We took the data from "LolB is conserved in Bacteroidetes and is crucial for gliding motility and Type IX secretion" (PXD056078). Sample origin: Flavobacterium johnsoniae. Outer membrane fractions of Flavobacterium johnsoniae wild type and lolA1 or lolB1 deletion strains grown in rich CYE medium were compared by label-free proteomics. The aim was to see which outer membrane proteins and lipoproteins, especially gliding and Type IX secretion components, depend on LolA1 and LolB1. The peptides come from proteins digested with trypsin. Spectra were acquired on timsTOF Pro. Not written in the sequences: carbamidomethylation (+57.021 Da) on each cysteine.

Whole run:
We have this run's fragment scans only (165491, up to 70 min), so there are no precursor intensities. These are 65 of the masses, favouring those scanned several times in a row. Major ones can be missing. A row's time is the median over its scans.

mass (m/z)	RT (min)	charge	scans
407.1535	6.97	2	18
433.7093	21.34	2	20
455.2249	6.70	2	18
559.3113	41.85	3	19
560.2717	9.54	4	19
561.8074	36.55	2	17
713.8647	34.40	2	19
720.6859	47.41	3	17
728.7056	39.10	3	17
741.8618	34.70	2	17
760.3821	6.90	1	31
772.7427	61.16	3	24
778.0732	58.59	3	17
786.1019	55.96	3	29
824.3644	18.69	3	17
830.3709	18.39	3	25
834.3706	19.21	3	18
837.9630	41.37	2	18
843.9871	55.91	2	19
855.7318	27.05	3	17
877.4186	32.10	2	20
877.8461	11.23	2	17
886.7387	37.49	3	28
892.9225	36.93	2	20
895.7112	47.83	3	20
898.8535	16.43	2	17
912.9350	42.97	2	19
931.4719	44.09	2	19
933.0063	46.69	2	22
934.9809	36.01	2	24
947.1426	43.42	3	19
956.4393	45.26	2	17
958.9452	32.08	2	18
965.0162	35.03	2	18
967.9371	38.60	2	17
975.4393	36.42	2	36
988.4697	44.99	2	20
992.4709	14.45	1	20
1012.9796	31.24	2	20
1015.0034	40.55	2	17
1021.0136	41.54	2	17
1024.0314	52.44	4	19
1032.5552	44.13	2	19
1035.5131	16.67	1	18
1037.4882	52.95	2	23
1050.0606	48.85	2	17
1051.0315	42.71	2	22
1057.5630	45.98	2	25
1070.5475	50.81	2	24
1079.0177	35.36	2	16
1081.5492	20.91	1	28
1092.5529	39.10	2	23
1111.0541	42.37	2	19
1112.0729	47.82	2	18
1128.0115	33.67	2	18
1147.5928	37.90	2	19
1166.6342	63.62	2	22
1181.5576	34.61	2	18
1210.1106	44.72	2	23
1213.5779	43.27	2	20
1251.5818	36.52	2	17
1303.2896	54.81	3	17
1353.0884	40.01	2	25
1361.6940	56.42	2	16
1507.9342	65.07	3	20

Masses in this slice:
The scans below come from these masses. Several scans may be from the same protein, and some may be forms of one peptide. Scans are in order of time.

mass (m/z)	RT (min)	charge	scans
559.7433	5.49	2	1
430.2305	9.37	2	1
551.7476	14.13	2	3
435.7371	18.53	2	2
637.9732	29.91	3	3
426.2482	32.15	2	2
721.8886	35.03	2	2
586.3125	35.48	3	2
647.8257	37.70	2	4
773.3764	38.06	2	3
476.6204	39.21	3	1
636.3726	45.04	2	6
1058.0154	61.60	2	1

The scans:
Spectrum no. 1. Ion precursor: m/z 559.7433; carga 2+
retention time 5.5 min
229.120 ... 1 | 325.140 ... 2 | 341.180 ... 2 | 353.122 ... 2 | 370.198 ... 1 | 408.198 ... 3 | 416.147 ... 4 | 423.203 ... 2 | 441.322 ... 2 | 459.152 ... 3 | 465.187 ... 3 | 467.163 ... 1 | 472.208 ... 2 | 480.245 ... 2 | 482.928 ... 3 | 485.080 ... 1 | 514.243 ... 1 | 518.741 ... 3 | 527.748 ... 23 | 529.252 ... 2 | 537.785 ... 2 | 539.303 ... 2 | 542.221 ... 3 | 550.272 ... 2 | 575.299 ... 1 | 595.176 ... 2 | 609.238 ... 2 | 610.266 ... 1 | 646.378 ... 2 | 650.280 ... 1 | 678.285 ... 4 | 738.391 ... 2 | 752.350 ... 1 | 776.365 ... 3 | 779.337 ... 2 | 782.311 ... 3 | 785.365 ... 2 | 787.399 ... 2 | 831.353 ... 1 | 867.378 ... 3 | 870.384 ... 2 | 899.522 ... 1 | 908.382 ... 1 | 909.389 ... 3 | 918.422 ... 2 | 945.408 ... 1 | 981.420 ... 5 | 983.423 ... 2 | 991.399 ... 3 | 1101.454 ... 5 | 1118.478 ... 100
Marked peaks: 752.350 is y6, 867.378 is y7 +D, 981.420 is y8 +N, 678.285 is b6-H2O, 779.337 is b7-CH4SO, 1118.478 is p
Possible sequences: {"HNDLESM(ox)EK": "90%"}
From: Glycine C-acetyltransferase (SAMN05444388_105165, A0A1M5NXX2)

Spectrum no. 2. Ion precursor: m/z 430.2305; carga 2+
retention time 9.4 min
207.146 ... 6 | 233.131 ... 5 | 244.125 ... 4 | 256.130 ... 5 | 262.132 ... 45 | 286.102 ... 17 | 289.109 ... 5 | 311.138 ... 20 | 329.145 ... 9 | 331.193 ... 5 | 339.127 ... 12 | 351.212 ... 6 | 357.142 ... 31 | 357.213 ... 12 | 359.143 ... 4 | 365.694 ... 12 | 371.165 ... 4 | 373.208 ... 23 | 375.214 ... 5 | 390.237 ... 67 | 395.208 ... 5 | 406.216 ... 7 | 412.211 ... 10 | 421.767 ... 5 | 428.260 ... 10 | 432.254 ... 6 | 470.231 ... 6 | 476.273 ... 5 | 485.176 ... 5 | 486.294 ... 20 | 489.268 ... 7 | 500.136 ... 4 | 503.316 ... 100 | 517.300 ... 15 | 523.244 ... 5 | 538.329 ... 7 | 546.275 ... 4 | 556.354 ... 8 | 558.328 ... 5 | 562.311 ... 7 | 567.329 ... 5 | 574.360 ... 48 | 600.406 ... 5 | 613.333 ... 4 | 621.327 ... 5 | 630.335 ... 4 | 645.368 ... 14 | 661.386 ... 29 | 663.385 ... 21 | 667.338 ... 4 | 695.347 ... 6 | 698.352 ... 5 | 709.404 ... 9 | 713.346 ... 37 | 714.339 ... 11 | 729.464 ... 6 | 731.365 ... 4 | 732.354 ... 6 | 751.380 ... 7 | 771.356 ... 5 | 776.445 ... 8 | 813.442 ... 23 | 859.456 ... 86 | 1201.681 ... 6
Marked peaks: 390.237 is y3 +KDK, 503.316 is y4 +I, 574.360 is y5 +A, 661.386 is y6 +S, 331.193 is y6^2, 286.102 is b3 +(pyro)-QSS, 357.142 is b4 +A, 470.231 is b5 +I, 713.346 is b7 +KD, 244.125 is y2-H2O, 373.208 is y3-NH3, 486.294 is y4-NH3, 556.354 is y5-H2O, 339.127 is b4-H2O, 695.347 is b7-H2O, 329.145 is a4, 859.456 is p, 357.213 is int(IKD)
Possible sequences: {"(pyro)-QSSAIKDK": "99%"}
From: Glycine C-acetyltransferase (SAMN05444388_105165, A0A1M5NXX2)

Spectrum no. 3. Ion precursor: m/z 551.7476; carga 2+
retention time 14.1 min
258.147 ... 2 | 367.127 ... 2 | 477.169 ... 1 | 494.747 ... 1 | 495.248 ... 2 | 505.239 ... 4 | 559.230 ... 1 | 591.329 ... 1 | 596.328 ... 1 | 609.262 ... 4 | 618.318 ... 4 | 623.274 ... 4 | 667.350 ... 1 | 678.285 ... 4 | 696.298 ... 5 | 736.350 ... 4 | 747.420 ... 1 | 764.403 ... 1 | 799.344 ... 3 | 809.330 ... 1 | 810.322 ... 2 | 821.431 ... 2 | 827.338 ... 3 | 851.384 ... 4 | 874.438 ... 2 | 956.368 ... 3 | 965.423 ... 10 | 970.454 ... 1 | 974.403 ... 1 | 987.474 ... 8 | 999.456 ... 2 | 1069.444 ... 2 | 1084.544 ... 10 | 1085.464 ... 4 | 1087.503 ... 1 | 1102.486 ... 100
Compared with scan 1, the neutral mass is about 15.99 Da lighter. Moved by the same mass: that scan's y6 to 736.350, y7 to 851.384, y8 to 965.423.
Marked peaks: 623.274 is y5, 736.350 is y6 +L, 851.384 is y7 +D, 965.423 is y8 +N, 609.262 is b5, 696.298 is b6 +S, 827.338 is b7 +M, 956.368 is b8 +E, 258.147 is y2-H2O, 678.285 is b6-H2O, 809.330 is b7-H2O, 810.322 is b7-NH3, 799.344 is a7, 1102.486 is p, 477.169 is int(ESME)
Possible sequences: {"HNDLESMEK": "99%"}
From: Glycine C-acetyltransferase (SAMN05444388_105165, A0A1M5NXX2)

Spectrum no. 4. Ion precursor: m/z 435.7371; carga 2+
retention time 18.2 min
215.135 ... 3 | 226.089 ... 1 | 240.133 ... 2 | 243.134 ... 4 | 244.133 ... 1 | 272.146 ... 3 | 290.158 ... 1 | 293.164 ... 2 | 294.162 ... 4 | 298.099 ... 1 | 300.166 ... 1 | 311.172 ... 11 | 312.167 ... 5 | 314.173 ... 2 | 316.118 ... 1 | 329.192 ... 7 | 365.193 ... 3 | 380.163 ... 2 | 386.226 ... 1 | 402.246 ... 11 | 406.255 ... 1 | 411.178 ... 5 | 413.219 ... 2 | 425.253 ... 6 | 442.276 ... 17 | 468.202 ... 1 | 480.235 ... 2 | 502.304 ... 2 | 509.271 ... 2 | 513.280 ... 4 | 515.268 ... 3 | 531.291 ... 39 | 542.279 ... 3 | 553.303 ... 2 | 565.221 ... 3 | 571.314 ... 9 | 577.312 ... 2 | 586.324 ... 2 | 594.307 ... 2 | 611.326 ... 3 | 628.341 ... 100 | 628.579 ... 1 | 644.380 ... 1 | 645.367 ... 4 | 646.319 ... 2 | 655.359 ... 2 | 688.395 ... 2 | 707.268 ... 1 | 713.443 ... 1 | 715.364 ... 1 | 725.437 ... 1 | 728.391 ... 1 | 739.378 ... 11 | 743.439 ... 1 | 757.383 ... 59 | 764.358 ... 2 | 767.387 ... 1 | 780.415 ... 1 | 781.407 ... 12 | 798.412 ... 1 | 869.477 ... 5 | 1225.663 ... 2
Marked peaks: 329.192 is y3 +GPR, 442.276 is y4 +L, 571.314 is y5 +E, 628.341 is y6 +G, 757.383 is y7 +E, 243.134 is b2 +LE, 542.279 is b5 +GEL, 312.167 is y3-NH3, 425.253 is y4-NH3, 553.303 is y5-H2O, 739.378 is y7-H2O, 215.135 is a2
Possible sequences: {"LEGELGPR": "99%"}
From: Glycine C-acetyltransferase (SAMN05444388_105165, A0A1M5NXX2)

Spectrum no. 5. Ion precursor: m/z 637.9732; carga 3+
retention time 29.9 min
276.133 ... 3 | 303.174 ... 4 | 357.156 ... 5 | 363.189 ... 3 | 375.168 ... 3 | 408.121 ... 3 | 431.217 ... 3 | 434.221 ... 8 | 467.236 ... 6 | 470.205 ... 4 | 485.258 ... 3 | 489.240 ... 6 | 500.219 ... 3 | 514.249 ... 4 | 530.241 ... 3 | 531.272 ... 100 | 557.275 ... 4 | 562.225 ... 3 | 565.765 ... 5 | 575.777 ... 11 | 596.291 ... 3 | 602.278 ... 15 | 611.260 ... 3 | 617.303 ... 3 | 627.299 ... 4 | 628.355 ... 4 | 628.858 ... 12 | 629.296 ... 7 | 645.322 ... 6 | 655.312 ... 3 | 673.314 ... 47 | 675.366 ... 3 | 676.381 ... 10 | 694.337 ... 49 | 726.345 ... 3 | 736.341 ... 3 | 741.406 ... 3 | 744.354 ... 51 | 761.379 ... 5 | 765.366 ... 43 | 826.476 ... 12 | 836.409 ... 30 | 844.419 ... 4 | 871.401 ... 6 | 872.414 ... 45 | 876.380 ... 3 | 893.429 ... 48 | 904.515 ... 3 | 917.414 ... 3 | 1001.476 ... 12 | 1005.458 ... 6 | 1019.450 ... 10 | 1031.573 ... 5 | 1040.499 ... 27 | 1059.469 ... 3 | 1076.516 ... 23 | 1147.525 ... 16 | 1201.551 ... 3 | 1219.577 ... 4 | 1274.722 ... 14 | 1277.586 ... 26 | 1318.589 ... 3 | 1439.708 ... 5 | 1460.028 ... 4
Marked peaks: 303.174 is y3 +GAR, 434.221 is y4 +M, 531.272 is y5 +P, 694.337 is y6 +Y, 765.366 is y7 +A, 836.409 is y8 +A, 893.429 is y9 +G, 1040.499 is y10 +F, 602.278 is b6, 673.314 is b7 +A, 744.354 is b8 +A, 872.414 is b9 +Q, 1076.516 is b11 +FG, 1147.525 is b12 +A, 514.249 is y5-NH3, 655.312 is b7-H2O, 726.345 is b8-H2O, 1001.476 is b10-H2O, 1059.469 is b11-NH3, 530.241 is b11-NH3^2, 565.765 is b12-NH3^2, 1201.551 is b13-NH3, 645.322 is a7, 844.419 is a9, 276.133 is int(QF)
Possible sequences: {"KADTDAAAQFGAAYPMGAR": "99%"}
From: Glycine C-acetyltransferase (SAMN05444388_105165, A0A1M5NXX2)

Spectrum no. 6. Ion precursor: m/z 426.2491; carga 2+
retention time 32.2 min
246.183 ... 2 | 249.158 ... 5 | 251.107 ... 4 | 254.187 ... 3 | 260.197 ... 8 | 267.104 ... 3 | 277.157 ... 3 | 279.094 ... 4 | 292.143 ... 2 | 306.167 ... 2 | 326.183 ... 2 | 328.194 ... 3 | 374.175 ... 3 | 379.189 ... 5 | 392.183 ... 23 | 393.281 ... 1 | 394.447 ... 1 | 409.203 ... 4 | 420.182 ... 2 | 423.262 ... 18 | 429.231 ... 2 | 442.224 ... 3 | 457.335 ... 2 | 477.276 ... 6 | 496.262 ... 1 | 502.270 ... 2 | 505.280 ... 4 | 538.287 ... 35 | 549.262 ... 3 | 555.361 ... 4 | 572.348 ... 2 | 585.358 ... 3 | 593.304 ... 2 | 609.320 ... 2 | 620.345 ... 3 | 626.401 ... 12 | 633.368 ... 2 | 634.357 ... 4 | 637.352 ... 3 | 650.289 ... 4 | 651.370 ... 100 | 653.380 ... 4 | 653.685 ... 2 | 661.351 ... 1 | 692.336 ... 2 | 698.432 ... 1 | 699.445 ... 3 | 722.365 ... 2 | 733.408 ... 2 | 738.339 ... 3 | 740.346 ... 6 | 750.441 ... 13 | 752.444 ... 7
Marked peaks: 260.197 is y2 +LK, 423.262 is y3 +Y, 538.287 is y4 +D, 651.370 is y5 +I, 750.441 is y6 +V, 429.231 is b4, 633.368 is y5-H2O, 733.408 is y6-NH3, 249.158 is int(YL-CO), 277.157 is int(YL), 392.183 is int(IDY)
Possible sequences: {"TVIDYLK": "99%"}
From: Glycine C-acetyltransferase (SAMN05444388_105165, A0A1M5NXX2)

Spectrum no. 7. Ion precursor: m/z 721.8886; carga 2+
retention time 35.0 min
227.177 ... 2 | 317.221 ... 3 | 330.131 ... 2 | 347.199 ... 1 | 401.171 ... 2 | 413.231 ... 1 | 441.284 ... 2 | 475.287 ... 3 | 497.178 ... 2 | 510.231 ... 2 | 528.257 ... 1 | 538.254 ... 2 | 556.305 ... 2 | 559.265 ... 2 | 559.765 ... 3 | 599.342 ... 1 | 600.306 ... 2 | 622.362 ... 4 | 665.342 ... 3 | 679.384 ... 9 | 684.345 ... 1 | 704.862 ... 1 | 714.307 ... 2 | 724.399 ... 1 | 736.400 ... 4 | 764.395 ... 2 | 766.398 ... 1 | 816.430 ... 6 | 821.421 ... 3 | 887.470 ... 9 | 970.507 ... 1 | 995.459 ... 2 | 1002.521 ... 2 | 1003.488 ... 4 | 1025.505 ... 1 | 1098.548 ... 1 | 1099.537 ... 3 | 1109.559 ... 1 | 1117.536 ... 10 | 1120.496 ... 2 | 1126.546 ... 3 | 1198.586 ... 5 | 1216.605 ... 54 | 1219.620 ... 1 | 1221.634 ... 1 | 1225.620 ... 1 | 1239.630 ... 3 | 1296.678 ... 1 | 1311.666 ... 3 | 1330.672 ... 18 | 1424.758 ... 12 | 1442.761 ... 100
Marked peaks: 317.221 is y3 +LGK, 475.287 is y5 +GT, 622.362 is y6 +F, 679.384 is y7 +G, 816.430 is y8 +H, 887.470 is y9 +A, 1117.536 is y11 +DD, 559.265 is y11^2, 1216.605 is y12 +V, 665.342 is y13^2 +L, 227.177 is b2 +LL, 556.305 is b5 +VDD, 764.395 is b7 +AH, 821.421 is b8 +G, 1025.505 is b10 +FG, 1126.546 is b11 +T, 1239.630 is b12 +L, 1296.678 is b13 +G, 1099.537 is y11-H2O, 1198.586 is y12-H2O, 1311.666 is y13-H2O, 1221.634 is b12-H2O, 736.400 is a7, 1442.761 is p, 330.131 is int(VDD), 401.171 is int(VDDA)
Possible sequences: {"LLVDDAHGFGTLGK": "99%"}
From: Glycine C-acetyltransferase (SAMN05444388_105165, A0A1M5NXX2)

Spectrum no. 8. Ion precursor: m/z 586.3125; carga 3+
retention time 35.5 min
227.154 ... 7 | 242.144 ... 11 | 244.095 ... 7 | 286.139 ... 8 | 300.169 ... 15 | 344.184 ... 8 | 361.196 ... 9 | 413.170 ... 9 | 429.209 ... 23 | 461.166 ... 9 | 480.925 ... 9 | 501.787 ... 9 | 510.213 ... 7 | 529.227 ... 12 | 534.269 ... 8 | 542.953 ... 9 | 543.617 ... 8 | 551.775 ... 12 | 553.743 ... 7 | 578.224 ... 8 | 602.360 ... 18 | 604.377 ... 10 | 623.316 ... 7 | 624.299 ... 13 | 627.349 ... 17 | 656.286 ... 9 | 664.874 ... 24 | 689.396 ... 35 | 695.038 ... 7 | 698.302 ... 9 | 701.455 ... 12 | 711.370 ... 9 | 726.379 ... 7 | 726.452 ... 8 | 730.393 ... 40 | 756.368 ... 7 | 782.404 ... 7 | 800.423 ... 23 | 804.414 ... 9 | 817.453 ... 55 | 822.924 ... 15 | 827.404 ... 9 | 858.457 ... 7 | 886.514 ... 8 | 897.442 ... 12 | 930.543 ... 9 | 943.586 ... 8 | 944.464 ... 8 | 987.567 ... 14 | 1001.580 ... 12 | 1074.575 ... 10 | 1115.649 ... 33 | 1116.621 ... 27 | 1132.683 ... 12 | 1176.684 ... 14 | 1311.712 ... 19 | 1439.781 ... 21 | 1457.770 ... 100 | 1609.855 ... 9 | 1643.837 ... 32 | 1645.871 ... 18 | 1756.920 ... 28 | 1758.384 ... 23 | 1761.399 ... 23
Marked peaks: 602.360 is y5, 689.396 is y6 +S, 817.453 is y7 +Q, 930.543 is y8 +L, 1001.580 is y9 +A, 664.874 is y12^2 +NVN, 1457.770 is y13 +E, 1643.837 is y14 +W, 300.169 is b2 +LW, 429.209 is b3 +E, 756.368 is b6 +NVN, 827.404 is b7 +A, 800.423 is y7-NH3, 1311.712 is y12-NH3, 1439.781 is y13-H2O, 244.095 is int(EN)
Possible sequences: {"LWENVNALQSGLKER": "99%"}
From: Glycine C-acetyltransferase (SAMN05444388_105165, A0A1M5NXX2)

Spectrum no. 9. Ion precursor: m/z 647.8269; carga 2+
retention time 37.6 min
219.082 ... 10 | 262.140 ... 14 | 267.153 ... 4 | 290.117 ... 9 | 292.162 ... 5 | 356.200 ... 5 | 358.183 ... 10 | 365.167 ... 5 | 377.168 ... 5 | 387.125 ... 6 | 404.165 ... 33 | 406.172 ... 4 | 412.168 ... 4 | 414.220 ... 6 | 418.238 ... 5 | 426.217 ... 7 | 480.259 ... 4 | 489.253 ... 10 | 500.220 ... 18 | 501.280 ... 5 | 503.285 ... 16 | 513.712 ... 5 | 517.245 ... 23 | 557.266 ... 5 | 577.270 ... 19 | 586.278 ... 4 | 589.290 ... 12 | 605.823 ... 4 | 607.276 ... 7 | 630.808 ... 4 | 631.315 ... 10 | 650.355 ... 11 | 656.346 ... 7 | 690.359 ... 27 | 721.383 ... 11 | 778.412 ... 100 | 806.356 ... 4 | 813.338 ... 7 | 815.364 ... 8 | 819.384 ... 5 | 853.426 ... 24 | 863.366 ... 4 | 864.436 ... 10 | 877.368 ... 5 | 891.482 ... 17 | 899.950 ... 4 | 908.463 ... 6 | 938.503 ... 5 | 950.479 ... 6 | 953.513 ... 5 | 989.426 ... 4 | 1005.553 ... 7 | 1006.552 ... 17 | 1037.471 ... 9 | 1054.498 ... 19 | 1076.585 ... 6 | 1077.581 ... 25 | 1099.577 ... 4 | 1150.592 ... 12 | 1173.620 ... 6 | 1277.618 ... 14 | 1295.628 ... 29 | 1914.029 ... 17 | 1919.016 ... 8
Marked peaks: 262.140 is y2 +DK, 503.285 is y5 +VAA, 650.355 is y6 +F, 721.383 is y7 +A, 778.412 is y8 +G, 891.482 is y9 +I, 1005.553 is y10 +N, 1076.585 is y11 +A, 219.082 is b2 +SM, 290.117 is b3 +A, 404.165 is b4 +N, 517.245 is b5 +I, 500.220 is b5-NH3, 489.253 is a5
Possible sequences: {"SMANIGAFVAADK": "99%"}
From: Glycine C-acetyltransferase (SAMN05444388_105165, A0A1M5NXX2)
Probable second peptide in the scan: EISNYIDWTR (2+), giving 607.276 is b5, 690.359 is y5, 853.426 is y6, 1054.498 is y8

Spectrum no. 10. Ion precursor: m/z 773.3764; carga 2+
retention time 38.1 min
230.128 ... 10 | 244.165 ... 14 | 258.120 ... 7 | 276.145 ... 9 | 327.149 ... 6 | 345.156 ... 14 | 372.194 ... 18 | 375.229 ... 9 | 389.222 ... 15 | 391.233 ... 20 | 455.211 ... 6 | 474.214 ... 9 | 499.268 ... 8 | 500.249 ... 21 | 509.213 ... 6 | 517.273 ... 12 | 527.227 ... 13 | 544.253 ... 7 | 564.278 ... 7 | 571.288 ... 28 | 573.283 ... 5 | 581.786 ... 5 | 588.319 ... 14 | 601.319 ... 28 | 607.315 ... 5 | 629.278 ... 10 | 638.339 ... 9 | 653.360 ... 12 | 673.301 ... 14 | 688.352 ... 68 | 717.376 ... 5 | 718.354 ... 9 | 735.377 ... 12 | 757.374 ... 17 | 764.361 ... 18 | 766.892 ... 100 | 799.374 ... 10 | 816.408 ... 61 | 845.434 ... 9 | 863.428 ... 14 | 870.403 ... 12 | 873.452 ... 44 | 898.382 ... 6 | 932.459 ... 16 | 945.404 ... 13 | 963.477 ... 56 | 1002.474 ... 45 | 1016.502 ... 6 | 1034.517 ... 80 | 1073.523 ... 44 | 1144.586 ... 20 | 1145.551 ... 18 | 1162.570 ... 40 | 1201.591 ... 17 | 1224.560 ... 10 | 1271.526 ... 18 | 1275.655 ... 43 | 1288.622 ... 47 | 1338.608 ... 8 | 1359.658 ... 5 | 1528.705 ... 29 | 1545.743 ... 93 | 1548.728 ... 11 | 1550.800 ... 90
Marked peaks: 244.165 is y2 +PK, 391.233 is y3 +F, 653.360 is y5 +YV, 873.452 is y7 +GY, 1073.523 is y9 +AE, 1201.591 is y10 +Q, 1288.622 is y11 +S, 1359.658 is y12 +A, 258.120 is b2 +WA, 345.156 is b3 +S, 544.253 is b5 +QA, 673.301 is b6 +E, 327.149 is b3-H2O, 455.211 is b4-H2O, 527.227 is b5-NH3, 230.128 is a2, 764.361 is p-H2O^2, 1545.743 is p
Possible sequences: {"WASQAEGYYVFPK": "99%"}
From: Glycine C-acetyltransferase (SAMN05444388_105165, A0A1M5NXX2)

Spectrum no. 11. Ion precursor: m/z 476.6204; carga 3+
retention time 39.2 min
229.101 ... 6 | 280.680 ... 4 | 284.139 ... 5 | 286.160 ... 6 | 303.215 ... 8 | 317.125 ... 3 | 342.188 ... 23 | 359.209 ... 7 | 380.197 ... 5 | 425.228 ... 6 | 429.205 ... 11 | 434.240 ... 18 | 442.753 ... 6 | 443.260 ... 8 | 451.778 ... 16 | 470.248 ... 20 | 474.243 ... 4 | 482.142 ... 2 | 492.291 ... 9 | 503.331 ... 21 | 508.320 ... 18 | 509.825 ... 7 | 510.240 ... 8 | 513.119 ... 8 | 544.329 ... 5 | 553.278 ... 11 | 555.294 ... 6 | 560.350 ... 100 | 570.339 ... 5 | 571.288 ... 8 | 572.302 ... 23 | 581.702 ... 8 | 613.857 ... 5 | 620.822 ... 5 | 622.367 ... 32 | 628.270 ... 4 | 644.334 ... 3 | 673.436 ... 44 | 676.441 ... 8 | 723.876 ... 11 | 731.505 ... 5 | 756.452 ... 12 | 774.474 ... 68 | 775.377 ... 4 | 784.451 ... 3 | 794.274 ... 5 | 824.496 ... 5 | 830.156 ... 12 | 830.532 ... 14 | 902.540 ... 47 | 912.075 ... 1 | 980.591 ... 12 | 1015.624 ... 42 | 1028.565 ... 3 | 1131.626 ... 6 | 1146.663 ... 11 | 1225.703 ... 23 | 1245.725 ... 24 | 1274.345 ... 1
Marked peaks: 303.215 is y2 +KR, 503.331 is y4 +SL, 560.350 is y5 +G, 280.680 is y5^2, 673.436 is y6 +I, 774.474 is y7 +T, 902.540 is y8 +Q, 451.778 is y8^2, 1015.624 is y9 +I, 508.320 is y9^2, 1146.663 is y10 +M, 622.367 is y11^2 +P, 443.260 is y8-NH3^2, 1225.703 is y11-H2O, 613.857 is y11-NH3^2, 229.101 is int(PM), 342.188 is int(LPM), 571.288 is int(PMIQT)
Possible sequences: {"ALPMIQTIGSLKR": "99%"}
From: Glycine C-acetyltransferase (SAMN05444388_105165, A0A1M5NXX2)

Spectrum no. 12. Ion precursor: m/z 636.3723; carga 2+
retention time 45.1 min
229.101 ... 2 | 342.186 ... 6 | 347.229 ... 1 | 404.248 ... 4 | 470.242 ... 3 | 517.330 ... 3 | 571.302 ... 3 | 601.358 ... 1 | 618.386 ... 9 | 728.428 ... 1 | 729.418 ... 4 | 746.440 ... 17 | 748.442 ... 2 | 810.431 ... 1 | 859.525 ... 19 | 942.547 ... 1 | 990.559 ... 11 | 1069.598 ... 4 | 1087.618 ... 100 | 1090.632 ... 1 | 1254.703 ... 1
Relative to scan 11, the neutral mass is about 156.11 Da lighter. Moved by the same mass: that scan's y4 to 347.229 (y3 here), y5 to 404.248 (y4 here), y6 to 517.330 (y5 here), y8 to 746.440 (y7 here), y9 to 859.525 (y8 here).
Marked peaks: 347.229 is y3 +SLK, 404.248 is y4 +G, 517.330 is y5 +I, 618.386 is y6 +T, 746.440 is y7 +Q, 859.525 is y8 +I, 990.559 is y9 +M, 1087.618 is y10 +P, 601.358 is y6-NH3, 728.428 is y7-H2O, 729.418 is y7-NH3, 1069.598 is y10-H2O, 229.101 is int(PM), 342.186 is int(LPM), 470.242 is int(PMIQ)
Possible sequences: {"ALPMIQTIGSLK": "99%"}
From: Glycine C-acetyltransferase (SAMN05444388_105165, A0A1M5NXX2)

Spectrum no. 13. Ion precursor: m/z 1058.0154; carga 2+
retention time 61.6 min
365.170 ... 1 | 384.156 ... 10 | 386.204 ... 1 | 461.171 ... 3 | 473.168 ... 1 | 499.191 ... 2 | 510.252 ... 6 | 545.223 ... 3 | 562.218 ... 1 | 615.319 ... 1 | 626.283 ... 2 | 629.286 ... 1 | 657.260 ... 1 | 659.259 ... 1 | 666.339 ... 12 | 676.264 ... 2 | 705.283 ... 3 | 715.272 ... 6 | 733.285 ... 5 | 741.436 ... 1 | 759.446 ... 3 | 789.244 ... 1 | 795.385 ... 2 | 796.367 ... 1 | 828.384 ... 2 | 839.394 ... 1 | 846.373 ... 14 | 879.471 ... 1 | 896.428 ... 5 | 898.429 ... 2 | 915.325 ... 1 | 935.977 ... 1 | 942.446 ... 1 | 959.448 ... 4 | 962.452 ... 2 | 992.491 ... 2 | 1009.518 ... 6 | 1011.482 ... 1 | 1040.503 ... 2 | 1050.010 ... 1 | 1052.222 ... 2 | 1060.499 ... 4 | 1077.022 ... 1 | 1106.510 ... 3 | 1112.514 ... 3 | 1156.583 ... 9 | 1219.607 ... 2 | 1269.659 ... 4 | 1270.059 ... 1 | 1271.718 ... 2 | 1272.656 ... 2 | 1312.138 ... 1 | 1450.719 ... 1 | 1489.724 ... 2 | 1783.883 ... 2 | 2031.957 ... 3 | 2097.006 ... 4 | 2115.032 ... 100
Marked peaks: 510.252 is y4, 666.339 is y6 +GV, 795.385 is y7 +E, 896.428 is y8 +T, 1009.518 is y9 +I, 1156.583 is y10 +F, 1269.659 is y11 +L, 1783.883 is y17, 992.491 is y19^2 +AE, 461.171 is b4, 562.218 is b5 +T, 676.264 is b7 +GG, 733.285 is b8 +G, 846.373 is b9 +I, 959.448 is b10 +L, 1106.510 is b11 +F, 1219.607 is b12 +I, 715.272 is b8-H2O, 705.283 is a8, 2115.032 is p
Possible sequences: {"MAEETGGGILFITEGVFGMR": "99%"}
From: Glycine C-acetyltransferase (SAMN05444388_105165, A0A1M5NXX2)

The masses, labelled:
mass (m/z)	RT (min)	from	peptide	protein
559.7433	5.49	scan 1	HNDLESM(ox)EK	Glycine C-acetyltransferase (A0A1M5NXX2)
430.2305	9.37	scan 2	(pyro)-QSSAIKDK	Glycine C-acetyltransferase (A0A1M5NXX2)
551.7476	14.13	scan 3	HNDLESMEK	Glycine C-acetyltransferase (A0A1M5NXX2)
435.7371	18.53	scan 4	LEGELGPR	Glycine C-acetyltransferase (A0A1M5NXX2)
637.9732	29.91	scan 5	KADTDAAAQFGAAYPMGAR	Glycine C-acetyltransferase (A0A1M5NXX2)
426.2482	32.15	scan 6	TVIDYLK	Glycine C-acetyltransferase (A0A1M5NXX2)
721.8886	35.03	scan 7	LLVDDAHGFGTLGK	Glycine C-acetyltransferase (A0A1M5NXX2)
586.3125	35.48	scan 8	LWENVNALQSGLKER	Glycine C-acetyltransferase (A0A1M5NXX2)
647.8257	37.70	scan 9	SMANIGAFVAADK	Glycine C-acetyltransferase (A0A1M5NXX2)
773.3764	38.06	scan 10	WASQAEGYYVFPK	Glycine C-acetyltransferase (A0A1M5NXX2)
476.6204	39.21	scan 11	ALPMIQTIGSLKR	Glycine C-acetyltransferase (A0A1M5NXX2)
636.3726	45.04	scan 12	ALPMIQTIGSLK	Glycine C-acetyltransferase (A0A1M5NXX2)
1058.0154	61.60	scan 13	MAEETGGGILFITEGVFGMR	Glycine C-acetyltransferase (A0A1M5NXX2)

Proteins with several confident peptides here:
- Scans 1, 2, 3, 4, 5, 6, 7, 8, 9, 10, 11, 12 and 13: 12 peptides of Glycine C-acetyltransferase (SAMN05444388_105165, A0A1M5NXX2). These scans cover residues 19-39, 66-84, 159-167, 175-194, 214-227, 252-271, 282-294 and 300-322 of its 419 residues.